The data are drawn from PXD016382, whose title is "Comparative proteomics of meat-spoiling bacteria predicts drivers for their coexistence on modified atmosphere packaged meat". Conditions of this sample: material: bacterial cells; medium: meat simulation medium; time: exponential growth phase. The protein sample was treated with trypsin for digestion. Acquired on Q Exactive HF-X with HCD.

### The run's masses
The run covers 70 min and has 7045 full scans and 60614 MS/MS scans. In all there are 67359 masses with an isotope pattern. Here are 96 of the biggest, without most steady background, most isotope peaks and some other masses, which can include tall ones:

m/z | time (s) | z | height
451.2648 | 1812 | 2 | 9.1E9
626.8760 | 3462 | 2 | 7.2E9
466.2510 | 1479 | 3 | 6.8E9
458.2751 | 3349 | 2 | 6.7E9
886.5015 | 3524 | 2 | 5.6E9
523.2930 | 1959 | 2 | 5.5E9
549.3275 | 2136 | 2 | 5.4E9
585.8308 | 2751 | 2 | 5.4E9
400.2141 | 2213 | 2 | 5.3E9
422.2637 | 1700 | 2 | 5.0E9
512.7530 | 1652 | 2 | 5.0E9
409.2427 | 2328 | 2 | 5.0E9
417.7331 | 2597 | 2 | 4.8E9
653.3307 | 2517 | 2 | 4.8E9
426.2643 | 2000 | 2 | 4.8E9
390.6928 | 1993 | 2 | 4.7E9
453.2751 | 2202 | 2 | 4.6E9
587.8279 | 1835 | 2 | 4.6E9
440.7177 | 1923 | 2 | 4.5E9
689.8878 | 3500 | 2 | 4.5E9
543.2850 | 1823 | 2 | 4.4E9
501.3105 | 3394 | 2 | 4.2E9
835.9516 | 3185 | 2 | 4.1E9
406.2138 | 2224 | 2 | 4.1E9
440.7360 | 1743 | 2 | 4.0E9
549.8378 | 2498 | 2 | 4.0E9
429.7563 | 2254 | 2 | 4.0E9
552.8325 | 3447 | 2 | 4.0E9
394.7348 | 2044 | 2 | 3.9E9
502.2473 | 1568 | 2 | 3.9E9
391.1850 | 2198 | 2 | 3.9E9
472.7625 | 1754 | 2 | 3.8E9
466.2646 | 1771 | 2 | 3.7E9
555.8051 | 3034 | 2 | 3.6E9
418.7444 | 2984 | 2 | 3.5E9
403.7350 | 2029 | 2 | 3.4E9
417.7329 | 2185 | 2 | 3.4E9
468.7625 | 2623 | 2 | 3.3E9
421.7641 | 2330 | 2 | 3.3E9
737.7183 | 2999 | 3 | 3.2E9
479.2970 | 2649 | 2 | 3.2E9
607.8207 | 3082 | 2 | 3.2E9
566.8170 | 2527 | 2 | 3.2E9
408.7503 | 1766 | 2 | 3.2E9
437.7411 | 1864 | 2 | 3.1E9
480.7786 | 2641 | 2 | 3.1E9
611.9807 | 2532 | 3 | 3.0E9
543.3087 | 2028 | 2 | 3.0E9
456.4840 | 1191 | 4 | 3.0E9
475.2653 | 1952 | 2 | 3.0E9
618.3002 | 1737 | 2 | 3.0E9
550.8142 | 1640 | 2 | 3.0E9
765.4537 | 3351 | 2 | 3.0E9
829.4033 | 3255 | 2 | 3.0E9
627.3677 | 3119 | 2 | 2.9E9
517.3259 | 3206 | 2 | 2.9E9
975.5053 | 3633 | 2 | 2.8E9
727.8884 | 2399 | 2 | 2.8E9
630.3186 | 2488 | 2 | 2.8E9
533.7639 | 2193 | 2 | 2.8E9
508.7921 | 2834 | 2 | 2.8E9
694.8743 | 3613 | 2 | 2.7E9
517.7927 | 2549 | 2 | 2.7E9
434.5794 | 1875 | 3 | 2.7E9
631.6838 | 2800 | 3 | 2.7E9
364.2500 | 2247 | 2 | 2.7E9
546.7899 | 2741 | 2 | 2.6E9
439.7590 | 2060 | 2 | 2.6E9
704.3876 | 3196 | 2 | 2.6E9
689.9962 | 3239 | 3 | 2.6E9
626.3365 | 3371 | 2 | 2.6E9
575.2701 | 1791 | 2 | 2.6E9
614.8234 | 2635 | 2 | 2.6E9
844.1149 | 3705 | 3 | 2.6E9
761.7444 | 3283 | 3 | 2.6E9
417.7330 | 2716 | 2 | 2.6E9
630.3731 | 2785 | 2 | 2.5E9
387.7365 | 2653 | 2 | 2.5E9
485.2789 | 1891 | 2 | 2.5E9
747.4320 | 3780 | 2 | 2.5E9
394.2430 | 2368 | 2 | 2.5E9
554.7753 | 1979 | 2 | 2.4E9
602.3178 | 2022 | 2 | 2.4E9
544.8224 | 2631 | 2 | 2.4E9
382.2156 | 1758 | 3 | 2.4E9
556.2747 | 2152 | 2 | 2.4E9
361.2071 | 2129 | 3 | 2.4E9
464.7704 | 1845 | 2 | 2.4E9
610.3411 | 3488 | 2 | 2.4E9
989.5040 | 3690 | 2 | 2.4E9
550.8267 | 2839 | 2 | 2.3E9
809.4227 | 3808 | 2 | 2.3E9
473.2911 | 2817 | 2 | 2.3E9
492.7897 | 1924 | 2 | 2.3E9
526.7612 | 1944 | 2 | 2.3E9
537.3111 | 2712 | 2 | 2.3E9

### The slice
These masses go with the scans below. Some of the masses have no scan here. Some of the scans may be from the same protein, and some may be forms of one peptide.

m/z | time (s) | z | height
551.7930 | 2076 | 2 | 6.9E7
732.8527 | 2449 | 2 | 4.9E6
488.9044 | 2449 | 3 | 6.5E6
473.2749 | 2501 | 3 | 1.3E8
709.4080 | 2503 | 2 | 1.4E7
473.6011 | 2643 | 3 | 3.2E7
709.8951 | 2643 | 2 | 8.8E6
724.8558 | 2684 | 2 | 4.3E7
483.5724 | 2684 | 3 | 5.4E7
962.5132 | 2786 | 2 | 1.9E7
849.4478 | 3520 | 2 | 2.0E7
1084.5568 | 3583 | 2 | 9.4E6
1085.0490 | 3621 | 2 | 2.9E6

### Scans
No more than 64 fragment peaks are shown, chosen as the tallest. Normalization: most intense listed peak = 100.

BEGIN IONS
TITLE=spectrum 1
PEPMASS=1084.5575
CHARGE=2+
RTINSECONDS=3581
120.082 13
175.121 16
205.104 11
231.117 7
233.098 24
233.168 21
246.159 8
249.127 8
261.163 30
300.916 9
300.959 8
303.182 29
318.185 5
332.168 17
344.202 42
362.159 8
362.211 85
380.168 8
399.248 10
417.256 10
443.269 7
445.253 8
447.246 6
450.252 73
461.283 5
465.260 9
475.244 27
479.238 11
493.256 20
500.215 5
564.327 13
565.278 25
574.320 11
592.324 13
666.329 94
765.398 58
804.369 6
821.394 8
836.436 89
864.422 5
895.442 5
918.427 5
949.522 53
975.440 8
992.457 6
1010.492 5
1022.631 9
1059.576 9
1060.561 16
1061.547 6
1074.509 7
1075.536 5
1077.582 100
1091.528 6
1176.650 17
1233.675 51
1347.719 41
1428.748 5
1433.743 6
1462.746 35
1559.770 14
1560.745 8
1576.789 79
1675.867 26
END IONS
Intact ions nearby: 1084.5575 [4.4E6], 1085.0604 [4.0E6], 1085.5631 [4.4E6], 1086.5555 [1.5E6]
Sequences that fit:
* LFTMVNDNGVQLAVTDFGAR (99%)
Source protein: Maltose epimerase (KIJ12_09380, A0A9Q3T0C1)
Identified fragments: 120.082 = imm F, 175.121 = y1, 205.104 = internal-TM-CO, 231.117 = internal-MV, 233.098 = internal-TM, 233.168 = a2, 246.159 = y2, 249.127 = internal-FT, 261.163 = b2, 303.182 = y3, 332.168 = internal-TMV, 344.202 = b3-H2O, 362.159 = internal-FTM-H2O, 362.211 = b3, 380.168 = internal-FTM, 450.252 = y4, 465.260 = a4, 475.244 = b4-H2O, 479.238 = internal-FTMV, 493.256 = b4, 564.327 = a5, 565.278 = y5, 592.324 = b5, 666.329 = y6, 765.398 = y7, 804.369 = b7-NH3, 821.394 = b7, 836.436 = y8, 895.442 = y17-NH3^2+, 949.522 = y9, 975.440 = b9-NH3, 992.457 = b9, 1059.576 = y10-H2O, 1060.561 = y10-NH3, 1074.509 = b10-NH3, 1077.582 = y10, 1091.528 = b10, 1176.650 = y11, 1233.675 = y12, 1347.719 = y13, 1462.746 = y14, 1559.770 = y15-NH3, 1576.789 = y15, 1675.867 = y16

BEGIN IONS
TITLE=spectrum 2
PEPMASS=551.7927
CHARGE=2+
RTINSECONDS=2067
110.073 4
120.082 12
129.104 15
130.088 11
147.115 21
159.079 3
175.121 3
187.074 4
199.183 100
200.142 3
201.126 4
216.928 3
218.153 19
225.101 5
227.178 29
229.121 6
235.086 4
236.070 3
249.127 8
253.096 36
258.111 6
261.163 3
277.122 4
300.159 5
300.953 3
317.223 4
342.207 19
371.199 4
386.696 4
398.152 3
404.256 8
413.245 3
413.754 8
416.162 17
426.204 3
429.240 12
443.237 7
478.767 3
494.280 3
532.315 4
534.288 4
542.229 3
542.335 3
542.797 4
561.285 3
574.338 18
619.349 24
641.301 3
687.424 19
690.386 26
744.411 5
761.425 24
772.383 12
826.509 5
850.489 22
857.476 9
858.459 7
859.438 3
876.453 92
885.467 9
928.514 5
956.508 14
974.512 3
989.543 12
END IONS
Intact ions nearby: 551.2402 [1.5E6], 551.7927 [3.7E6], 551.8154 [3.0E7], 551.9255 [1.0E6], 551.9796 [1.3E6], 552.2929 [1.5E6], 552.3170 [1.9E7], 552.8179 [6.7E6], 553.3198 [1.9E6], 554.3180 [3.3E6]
Sequences that fit:
* DHYIGATIGR (99%)
Source protein: Maltose epimerase (KIJ12_09380, A0A9Q3T0C1)
Identified fragments: 110.073 = imm H, 175.121 = y1, 225.101 = a2, 235.086 = b2-H2O, 253.096 = b2, 398.152 = b3-H2O, 416.162 = b3, 494.280 = y9^2+, 574.338 = y6, 687.424 = y7, 850.489 = y8
Looks chimeric with: LLDAASQSVAK, charge 2, m/z 551.82; its peaks: 147.115 = y1, 218.153 = y2, 227.178 = b2, 317.223 = y3, 342.207 = b3, 404.256 = y4, 413.245 = b4, 532.315 = y5, 619.349 = y6, 690.386 = y7, 761.425 = y8, 876.453 = y9, 989.543 = y10

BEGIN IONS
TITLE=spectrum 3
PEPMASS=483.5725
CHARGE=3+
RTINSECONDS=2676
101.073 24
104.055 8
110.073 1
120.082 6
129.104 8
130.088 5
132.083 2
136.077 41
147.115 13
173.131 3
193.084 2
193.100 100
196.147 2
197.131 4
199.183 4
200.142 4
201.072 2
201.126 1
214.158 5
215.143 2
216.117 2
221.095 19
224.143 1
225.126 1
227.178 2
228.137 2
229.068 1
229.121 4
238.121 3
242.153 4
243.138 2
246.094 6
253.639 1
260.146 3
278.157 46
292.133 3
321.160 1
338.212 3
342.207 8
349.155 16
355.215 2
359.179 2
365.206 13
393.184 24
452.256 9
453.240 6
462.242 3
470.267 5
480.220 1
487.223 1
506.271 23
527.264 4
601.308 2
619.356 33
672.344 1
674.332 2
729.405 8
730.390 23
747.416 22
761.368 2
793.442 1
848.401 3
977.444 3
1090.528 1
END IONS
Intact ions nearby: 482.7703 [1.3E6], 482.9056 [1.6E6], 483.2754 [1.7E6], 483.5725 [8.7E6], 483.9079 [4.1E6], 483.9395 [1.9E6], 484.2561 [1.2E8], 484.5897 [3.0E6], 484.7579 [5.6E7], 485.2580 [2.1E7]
Sequences that fit:
* MNIIESSFGDHAK (90%)
Source protein: a variant or close relative of Maltose epimerase (KIJ12_09380, A0A9Q3T0C1)
Identified fragments: 104.055 = imm M, 110.073 = imm H, 120.082 = imm F, 129.104 = y1-H2O, 130.088 = y1-NH3, 147.115 = y1, 200.142 = y2-H2O, 201.126 = y2-NH3, 229.068 = b2-NH3, 246.094 = b2, 355.215 = y3, 359.179 = b3, 480.220 = y9-H2O^2+, 527.264 = y5, 601.308 = b5, 674.332 = y6, 761.368 = y7, 848.401 = y8, 977.444 = y9, 1090.528 = y10
Looks chimeric with: GYQIIDMK, charge 2, m/z 484.26; its peaks: 221.095 = b2, 278.157 = y2, 349.155 = b3, 393.184 = y3, 462.242 = b4, 506.271 = y4, 619.356 = y5, 747.416 = y6

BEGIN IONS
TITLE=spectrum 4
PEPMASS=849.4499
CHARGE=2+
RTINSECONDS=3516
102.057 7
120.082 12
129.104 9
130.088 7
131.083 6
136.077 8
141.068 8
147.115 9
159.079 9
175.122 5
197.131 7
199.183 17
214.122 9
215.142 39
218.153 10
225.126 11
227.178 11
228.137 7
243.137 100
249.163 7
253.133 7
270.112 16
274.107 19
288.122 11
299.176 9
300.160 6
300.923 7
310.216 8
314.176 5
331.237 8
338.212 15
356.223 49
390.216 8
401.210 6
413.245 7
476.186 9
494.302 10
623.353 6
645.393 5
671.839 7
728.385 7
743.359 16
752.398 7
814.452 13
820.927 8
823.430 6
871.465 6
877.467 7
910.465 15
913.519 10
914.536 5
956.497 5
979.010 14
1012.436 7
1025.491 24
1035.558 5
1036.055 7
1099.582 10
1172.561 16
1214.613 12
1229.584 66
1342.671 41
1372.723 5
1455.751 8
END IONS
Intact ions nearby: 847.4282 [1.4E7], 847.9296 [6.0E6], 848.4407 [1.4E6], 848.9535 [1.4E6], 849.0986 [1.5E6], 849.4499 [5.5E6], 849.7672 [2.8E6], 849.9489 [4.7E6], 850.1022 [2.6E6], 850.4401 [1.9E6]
Sequences that fit:
* ELILGFDSAEEYIAK (99%)
Source protein: Maltose epimerase (KIJ12_09380, A0A9Q3T0C1)
Identified fragments: 102.057 = a1, 120.082 = imm F, 129.104 = y1-H2O, 130.088 = y1-NH3, 131.083 = internal-SA-CO, 136.077 = imm Y, 141.068 = internal-SA-H2O, 147.115 = y1, 159.079 = internal-SA, 199.183 = internal-LI-CO, 215.142 = a2, 218.153 = y2, 225.126 = b2-H2O, 227.178 = internal-LI, 243.137 = b2, 270.112 = internal-SAE-H2O, 274.107 = internal-DSA, 288.122 = internal-SAE, 331.237 = y3, 338.212 = b3-H2O, 356.223 = b3, 494.302 = y4, 623.353 = y5, 671.839 = y12^2+, 728.385 = y13^2+, 752.398 = y6, 823.430 = y7, 910.465 = y8, 1025.491 = y9, 1172.561 = y10, 1229.584 = y11, 1342.671 = y12, 1455.751 = y13

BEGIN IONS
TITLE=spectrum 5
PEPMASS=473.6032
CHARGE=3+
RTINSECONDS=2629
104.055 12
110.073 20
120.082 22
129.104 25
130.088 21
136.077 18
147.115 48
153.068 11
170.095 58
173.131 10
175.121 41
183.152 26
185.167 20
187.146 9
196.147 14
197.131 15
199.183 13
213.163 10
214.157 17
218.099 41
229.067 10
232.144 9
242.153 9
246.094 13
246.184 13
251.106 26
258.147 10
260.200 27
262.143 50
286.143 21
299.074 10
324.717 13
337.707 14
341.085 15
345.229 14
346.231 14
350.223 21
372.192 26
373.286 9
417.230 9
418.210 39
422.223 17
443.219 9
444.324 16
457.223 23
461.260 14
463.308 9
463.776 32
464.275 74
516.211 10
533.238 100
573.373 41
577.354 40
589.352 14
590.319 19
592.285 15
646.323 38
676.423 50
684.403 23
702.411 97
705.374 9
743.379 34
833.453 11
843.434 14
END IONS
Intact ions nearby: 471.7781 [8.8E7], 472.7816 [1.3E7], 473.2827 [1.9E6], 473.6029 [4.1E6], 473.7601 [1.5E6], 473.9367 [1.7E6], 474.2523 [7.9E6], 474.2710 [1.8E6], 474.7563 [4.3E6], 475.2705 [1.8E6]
Sequences that fit:
* IVHLNVPIN(+0.98)NER (98%)
Source protein: Maltose epimerase (KIJ12_09380, A0A9Q3T0C1)
Identified fragments: 110.073 = imm H, 175.121 = y1, 185.167 = a2, 213.163 = b2, 350.223 = b3, 372.192 = y6^2+, 418.210 = y3, 463.308 = b4, 516.211 = y4-NH3, 533.238 = y4, 577.354 = b5, 646.323 = y5, 676.423 = b6, 743.379 = y6

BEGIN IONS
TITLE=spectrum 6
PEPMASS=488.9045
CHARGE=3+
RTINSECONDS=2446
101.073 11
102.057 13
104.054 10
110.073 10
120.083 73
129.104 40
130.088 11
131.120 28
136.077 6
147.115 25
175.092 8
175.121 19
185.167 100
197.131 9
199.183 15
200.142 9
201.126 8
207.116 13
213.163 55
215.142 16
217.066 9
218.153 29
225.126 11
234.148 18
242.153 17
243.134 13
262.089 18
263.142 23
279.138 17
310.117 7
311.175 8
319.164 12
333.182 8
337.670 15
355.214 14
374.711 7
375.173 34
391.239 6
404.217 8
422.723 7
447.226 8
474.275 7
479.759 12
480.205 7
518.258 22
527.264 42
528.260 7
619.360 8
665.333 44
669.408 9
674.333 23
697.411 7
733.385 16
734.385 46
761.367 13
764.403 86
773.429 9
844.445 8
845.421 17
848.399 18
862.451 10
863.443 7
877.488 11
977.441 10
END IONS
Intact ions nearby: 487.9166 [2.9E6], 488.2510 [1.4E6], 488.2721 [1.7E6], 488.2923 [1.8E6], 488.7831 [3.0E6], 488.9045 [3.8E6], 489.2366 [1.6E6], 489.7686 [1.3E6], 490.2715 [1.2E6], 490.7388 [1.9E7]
Compared with scan 3, this peptide measures about 16.00 Da heavier. Shared peaks include that scan's y1, y3, y5, y6, y7, y8 and y9. Moved by the same mass: scan 3's b2 to 262.089, b3 to 375.173.
Sequences that fit:
* M(+15.99)NIIESSFGDHAK (99%)
Source protein: a variant or close relative of Maltose epimerase (KIJ12_09380, A0A9Q3T0C1)
Identified fragments: 102.057 = imm E, 104.054 = imm M, 110.073 = imm H, 120.083 = imm F, 129.104 = y1-H2O, 130.088 = y1-NH3, 147.115 = y1, 200.142 = y2-H2O, 201.126 = y2-NH3, 218.153 = y2, 262.089 = b2, 310.117 = internal-GDH, 311.175 = b3-CH4SO, 337.670 = y6^2+, 355.214 = y3, 375.173 = b3, 527.264 = y5, 674.333 = y6, 761.367 = y7, 848.399 = y8, 977.441 = y9
Looks chimeric with: VIVFAQGDK, charge 2, m/z 488.78; its peaks: 213.163 = b2, 319.164 = y3, 447.226 = y4, 665.333 = y6, 764.403 = y7, 877.488 = y8

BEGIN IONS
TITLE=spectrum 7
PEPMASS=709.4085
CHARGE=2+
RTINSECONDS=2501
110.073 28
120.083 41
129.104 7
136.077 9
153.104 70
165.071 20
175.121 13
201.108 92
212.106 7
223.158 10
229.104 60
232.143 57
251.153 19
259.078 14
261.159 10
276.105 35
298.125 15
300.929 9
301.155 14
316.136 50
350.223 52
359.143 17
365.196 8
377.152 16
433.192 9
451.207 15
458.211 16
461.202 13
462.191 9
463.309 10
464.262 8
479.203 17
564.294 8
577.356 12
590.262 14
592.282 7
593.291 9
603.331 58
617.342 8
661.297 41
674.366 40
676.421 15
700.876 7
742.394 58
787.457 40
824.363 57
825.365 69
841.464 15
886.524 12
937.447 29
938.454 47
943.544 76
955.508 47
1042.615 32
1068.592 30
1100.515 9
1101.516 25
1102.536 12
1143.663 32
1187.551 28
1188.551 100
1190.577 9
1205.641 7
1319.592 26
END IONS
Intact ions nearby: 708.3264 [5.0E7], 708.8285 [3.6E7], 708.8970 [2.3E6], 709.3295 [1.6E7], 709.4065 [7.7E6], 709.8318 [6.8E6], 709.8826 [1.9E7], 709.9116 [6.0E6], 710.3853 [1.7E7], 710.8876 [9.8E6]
Compared with scan 5, this peptide measures about 0.99 Da lighter. The peaks in common include scan 5's b3, b4, b5, b6 and y1. Shifted by that mass: scan 5's y6 to 742.394.
Sequences that fit:
* IVHLNVPINNER (99%)
Source protein: Maltose epimerase (KIJ12_09380, A0A9Q3T0C1)
Identified fragments: 110.073 = imm H, 175.121 = y1, 350.223 = b3, 365.196 = internal-HLN, 463.309 = b4, 577.356 = b5, 603.331 = y10^2+, 676.421 = b6, 742.394 = y6, 841.464 = y7, 955.508 = y8, 1068.592 = y9

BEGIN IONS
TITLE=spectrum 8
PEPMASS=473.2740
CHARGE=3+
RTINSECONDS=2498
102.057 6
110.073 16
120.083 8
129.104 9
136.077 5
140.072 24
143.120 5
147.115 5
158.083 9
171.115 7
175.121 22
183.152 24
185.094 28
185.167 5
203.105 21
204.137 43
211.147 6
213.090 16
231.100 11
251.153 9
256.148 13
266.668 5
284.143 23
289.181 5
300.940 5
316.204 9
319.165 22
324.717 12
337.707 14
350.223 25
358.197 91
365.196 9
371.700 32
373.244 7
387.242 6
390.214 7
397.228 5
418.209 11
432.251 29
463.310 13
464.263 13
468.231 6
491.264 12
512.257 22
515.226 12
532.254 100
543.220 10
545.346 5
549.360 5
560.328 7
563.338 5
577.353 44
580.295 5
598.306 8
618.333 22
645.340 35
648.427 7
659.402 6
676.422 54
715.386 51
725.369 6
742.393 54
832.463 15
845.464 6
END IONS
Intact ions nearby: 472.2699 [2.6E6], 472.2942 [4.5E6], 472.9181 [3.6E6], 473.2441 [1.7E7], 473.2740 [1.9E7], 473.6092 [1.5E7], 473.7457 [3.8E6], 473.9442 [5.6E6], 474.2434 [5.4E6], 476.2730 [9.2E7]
Same neutral mass as scan 7, in a different charge state and at about the same time. Shared peaks include that scan's b3, b4, b5, b6, y1 and y6.
Sequences that fit:
* IVHLNVPINNER (99%)
Source protein: Maltose epimerase (KIJ12_09380, A0A9Q3T0C1)
Identified fragments: 102.057 = imm E, 110.073 = imm H, 175.121 = y1, 185.167 = a2, 289.181 = b5^2+, 350.223 = b3, 365.196 = internal-HLN, 371.700 = y6^2+, 387.242 = b7^2+, 418.209 = y3, 463.310 = b4, 515.226 = y4-NH3, 532.254 = y4, 549.360 = a5, 560.328 = b5-NH3, 577.353 = b5, 645.340 = y5, 648.427 = a6, 659.402 = b6-NH3, 676.422 = b6, 725.369 = y6-NH3, 742.393 = y6

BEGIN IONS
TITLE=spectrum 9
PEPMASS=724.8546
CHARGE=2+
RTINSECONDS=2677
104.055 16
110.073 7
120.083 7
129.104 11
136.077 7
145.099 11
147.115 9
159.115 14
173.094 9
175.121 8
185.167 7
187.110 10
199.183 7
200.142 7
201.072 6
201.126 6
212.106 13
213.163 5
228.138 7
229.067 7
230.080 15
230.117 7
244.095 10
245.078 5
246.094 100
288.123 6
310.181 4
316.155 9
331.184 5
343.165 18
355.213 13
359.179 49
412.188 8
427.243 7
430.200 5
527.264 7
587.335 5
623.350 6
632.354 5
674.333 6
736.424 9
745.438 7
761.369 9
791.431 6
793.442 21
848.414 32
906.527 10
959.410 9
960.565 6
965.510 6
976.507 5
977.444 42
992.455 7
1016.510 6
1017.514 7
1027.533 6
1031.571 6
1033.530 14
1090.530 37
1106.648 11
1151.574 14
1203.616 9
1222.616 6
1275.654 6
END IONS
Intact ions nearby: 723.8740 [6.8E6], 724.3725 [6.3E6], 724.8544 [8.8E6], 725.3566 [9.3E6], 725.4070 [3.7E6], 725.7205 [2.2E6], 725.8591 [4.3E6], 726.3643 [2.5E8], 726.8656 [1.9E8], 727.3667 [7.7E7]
The same neutral mass as scan 3, in a different charge state and at about the same time. Recurring here: that scan's b3, y1, y3, y5, y6, y7, y9 and y10.
Sequences that fit:
* MNIIESSFGDHAK (99%)
Source protein: a variant or close relative of Maltose epimerase (KIJ12_09380, A0A9Q3T0C1)
Identified fragments: 104.055 = imm M, 110.073 = imm H, 120.083 = imm F, 129.104 = y1-H2O, 147.115 = y1, 200.142 = y2-H2O, 201.126 = y2-NH3, 228.138 = internal-NI, 229.067 = b2-NH3, 246.094 = b2, 331.184 = a3, 355.213 = y3, 359.179 = b3, 527.264 = y5, 674.333 = y6, 761.369 = y7, 977.444 = y9, 1090.530 = y10, 1203.616 = y11
Looks chimeric with: NDISLLGPNLHGAK, charge 2, m/z 724.91; its peaks: 230.080 = b2, 343.165 = b3, 430.200 = b4, 736.424 = y7, 793.442 = y8, 906.527 = y9, 1106.648 = y11

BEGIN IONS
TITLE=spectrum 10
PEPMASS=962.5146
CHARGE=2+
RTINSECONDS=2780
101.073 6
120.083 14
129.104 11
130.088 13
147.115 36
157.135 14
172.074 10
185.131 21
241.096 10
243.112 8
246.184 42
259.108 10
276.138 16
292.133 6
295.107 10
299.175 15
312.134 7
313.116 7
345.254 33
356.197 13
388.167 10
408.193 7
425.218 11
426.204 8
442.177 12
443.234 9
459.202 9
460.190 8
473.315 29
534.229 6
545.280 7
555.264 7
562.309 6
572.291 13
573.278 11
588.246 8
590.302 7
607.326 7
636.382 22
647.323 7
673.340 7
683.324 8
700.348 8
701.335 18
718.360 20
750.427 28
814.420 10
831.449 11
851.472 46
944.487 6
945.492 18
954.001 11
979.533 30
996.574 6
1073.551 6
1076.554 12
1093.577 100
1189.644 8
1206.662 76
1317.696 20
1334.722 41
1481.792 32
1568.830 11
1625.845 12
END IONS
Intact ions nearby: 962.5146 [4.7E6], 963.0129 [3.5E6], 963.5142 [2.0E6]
Sequences that fit:
* IANGSFQLNQTNYQVVK (99%)
Source protein: Maltose epimerase (KIJ12_09380, A0A9Q3T0C1)
Identified fragments: 101.073 = imm Q, 120.083 = imm F, 129.104 = y1-H2O, 130.088 = y1-NH3, 147.115 = y1, 157.135 = a2, 172.074 = internal-NG, 185.131 = b2, 241.096 = internal-NGS-H2O, 243.112 = internal-NQ, 246.184 = y2, 259.108 = internal-NGS, 276.138 = internal-FQ, 292.133 = internal-YQ, 299.175 = b3, 345.254 = y3, 356.197 = b4, 425.218 = b5-H2O, 426.204 = b5-NH3, 443.234 = b5, 473.315 = y4, 562.309 = a6, 572.291 = b6-H2O, 573.278 = b6-NH3, 590.302 = b6, 636.382 = y5, 700.348 = b7-H2O, 701.335 = b7-NH3, 718.360 = b7, 750.427 = y6, 814.420 = b8-NH3, 831.449 = b8, 851.472 = y7, 945.492 = b9, 954.001 = p-NH3^2+, 979.533 = y8, 1073.551 = b10, 1076.554 = y9-NH3, 1093.577 = y9, 1189.644 = y10-NH3, 1206.662 = y10, 1317.696 = y11-NH3, 1334.722 = y11, 1481.792 = y12, 1568.830 = y13, 1625.845 = y14

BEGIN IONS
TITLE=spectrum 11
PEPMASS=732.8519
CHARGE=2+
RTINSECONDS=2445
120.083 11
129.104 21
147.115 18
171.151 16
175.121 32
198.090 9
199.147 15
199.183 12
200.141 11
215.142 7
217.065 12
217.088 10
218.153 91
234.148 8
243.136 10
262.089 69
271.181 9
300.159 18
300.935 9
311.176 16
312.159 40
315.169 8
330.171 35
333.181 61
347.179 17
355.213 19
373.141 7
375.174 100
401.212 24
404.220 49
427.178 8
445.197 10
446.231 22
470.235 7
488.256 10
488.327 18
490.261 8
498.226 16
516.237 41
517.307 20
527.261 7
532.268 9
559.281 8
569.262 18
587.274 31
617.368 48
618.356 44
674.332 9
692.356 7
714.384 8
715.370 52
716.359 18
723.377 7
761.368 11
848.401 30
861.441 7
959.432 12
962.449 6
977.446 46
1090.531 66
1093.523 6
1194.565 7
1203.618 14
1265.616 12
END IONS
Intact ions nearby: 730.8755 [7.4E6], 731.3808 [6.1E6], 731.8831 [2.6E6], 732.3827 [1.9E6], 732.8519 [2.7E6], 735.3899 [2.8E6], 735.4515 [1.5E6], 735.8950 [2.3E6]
The same neutral mass as scan 6, at another charge and at about the same time. Shared peaks include scan 6's y1, y2, y3, y5, y6, y7, y8 and y9.
Sequences that fit:
* M(+15.99)NIIESSFGDHAK (99%)
Source protein: a variant or close relative of Maltose epimerase (KIJ12_09380, A0A9Q3T0C1)
Identified fragments: 120.083 = imm F, 129.104 = y1-H2O, 147.115 = y1, 198.090 = b2-CH4SO, 200.141 = y2-H2O, 218.153 = y2, 262.089 = b2, 311.176 = b3-CH4SO, 312.159 = internal-IES-H2O, 330.171 = internal-IES, 347.179 = a3, 355.213 = y3, 375.174 = b3, 488.256 = b4, 527.261 = y5, 674.332 = y6, 761.368 = y7, 848.401 = y8, 959.432 = y9-H2O, 977.446 = y9, 1090.531 = y10, 1203.618 = y11

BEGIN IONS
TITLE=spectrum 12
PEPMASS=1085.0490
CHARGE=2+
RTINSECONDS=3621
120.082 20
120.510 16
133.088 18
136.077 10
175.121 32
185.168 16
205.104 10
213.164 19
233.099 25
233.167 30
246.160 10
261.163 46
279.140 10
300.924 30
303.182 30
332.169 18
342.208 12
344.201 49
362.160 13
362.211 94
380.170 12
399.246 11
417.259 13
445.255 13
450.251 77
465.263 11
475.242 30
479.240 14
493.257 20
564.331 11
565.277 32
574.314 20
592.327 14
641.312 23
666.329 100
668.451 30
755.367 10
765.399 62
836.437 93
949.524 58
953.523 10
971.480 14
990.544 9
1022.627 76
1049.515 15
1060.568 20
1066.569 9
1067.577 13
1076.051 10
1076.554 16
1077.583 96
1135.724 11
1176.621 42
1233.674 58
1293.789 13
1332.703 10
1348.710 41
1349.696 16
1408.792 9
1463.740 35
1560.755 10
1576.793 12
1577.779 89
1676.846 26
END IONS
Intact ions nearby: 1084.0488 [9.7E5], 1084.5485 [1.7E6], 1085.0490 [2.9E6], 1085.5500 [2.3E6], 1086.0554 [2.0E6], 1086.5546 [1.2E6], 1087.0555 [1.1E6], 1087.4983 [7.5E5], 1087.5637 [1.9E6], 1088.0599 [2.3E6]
Against scan 1, the neutral mass is about 0.98 Da heavier. Shared peaks include that scan's y4, y5, y6, y7, y8, y9, y10 and y12. Moved by the same mass: that scan's y13 to 1348.710, y14 to 1463.740, y15 to 1577.779, y16 to 1676.846.
Sequences that fit:
* LFTMVNDN(+0.98)GVQLAVTDFGAR (99%)
Source protein: Maltose epimerase (KIJ12_09380, A0A9Q3T0C1)
Identified fragments: 120.082 = imm F, 175.121 = y1, 205.104 = internal-TM-CO, 233.099 = internal-TM, 233.167 = a2, 246.160 = y2, 261.163 = b2, 303.182 = y3, 332.169 = internal-TMV, 344.201 = b3-H2O, 362.160 = internal-FTM-H2O, 362.211 = b3, 380.170 = internal-FTM, 450.251 = y4, 465.263 = a4, 475.242 = b4-H2O, 479.240 = internal-FTMV, 493.257 = b4, 564.331 = a5, 565.277 = y5, 574.314 = b5-H2O, 592.327 = b5, 666.329 = y6, 765.399 = y7, 836.437 = y8, 949.524 = y9, 1060.568 = y10-NH3, 1076.051 = p-H2O^2+, 1076.554 = p-H2O^2+ 13C, 1077.583 = y10, 1233.674 = y12, 1348.710 = y13, 1463.740 = y14, 1560.755 = y15-NH3, 1577.779 = y15, 1676.846 = y16

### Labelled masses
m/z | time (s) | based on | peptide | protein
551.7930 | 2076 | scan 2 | DHYIGATIGR | Maltose epimerase (A0A9Q3T0C1)
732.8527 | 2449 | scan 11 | M(+15.99)NIIESSFGDHAK | a variant or close relative of Maltose epimerase (A0A9Q3T0C1)
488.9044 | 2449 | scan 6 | M(+15.99)NIIESSFGDHAK | a variant or close relative of Maltose epimerase (A0A9Q3T0C1)
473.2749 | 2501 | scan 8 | IVHLNVPINNER | Maltose epimerase (A0A9Q3T0C1)
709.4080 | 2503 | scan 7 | IVHLNVPINNER | Maltose epimerase (A0A9Q3T0C1)
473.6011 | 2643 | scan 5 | IVHLNVPIN(+0.98)NER | Maltose epimerase (A0A9Q3T0C1)
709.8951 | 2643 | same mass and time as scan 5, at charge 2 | IVHLNVPIN(+0.98)NER | Maltose epimerase (A0A9Q3T0C1)
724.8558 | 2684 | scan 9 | MNIIESSFGDHAK | a variant or close relative of Maltose epimerase (A0A9Q3T0C1)
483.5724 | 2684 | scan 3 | MNIIESSFGDHAK | a variant or close relative of Maltose epimerase (A0A9Q3T0C1)
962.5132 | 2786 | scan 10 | IANGSFQLNQTNYQVVK | Maltose epimerase (A0A9Q3T0C1)
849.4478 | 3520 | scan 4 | ELILGFDSAEEYIAK | Maltose epimerase (A0A9Q3T0C1)
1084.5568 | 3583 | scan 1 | LFTMVNDNGVQLAVTDFGAR | Maltose epimerase (A0A9Q3T0C1)
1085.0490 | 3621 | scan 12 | LFTMVNDN(+0.98)GVQLAVTDFGAR | Maltose epimerase (A0A9Q3T0C1)

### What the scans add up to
- Scans 1, 2, 3, 4, 5, 6, 7, 8, 9, 10, 11 and 12: 6 peptides of Maltose epimerase (KIJ12_09380, A0A9Q3T0C1) or of its close relatives.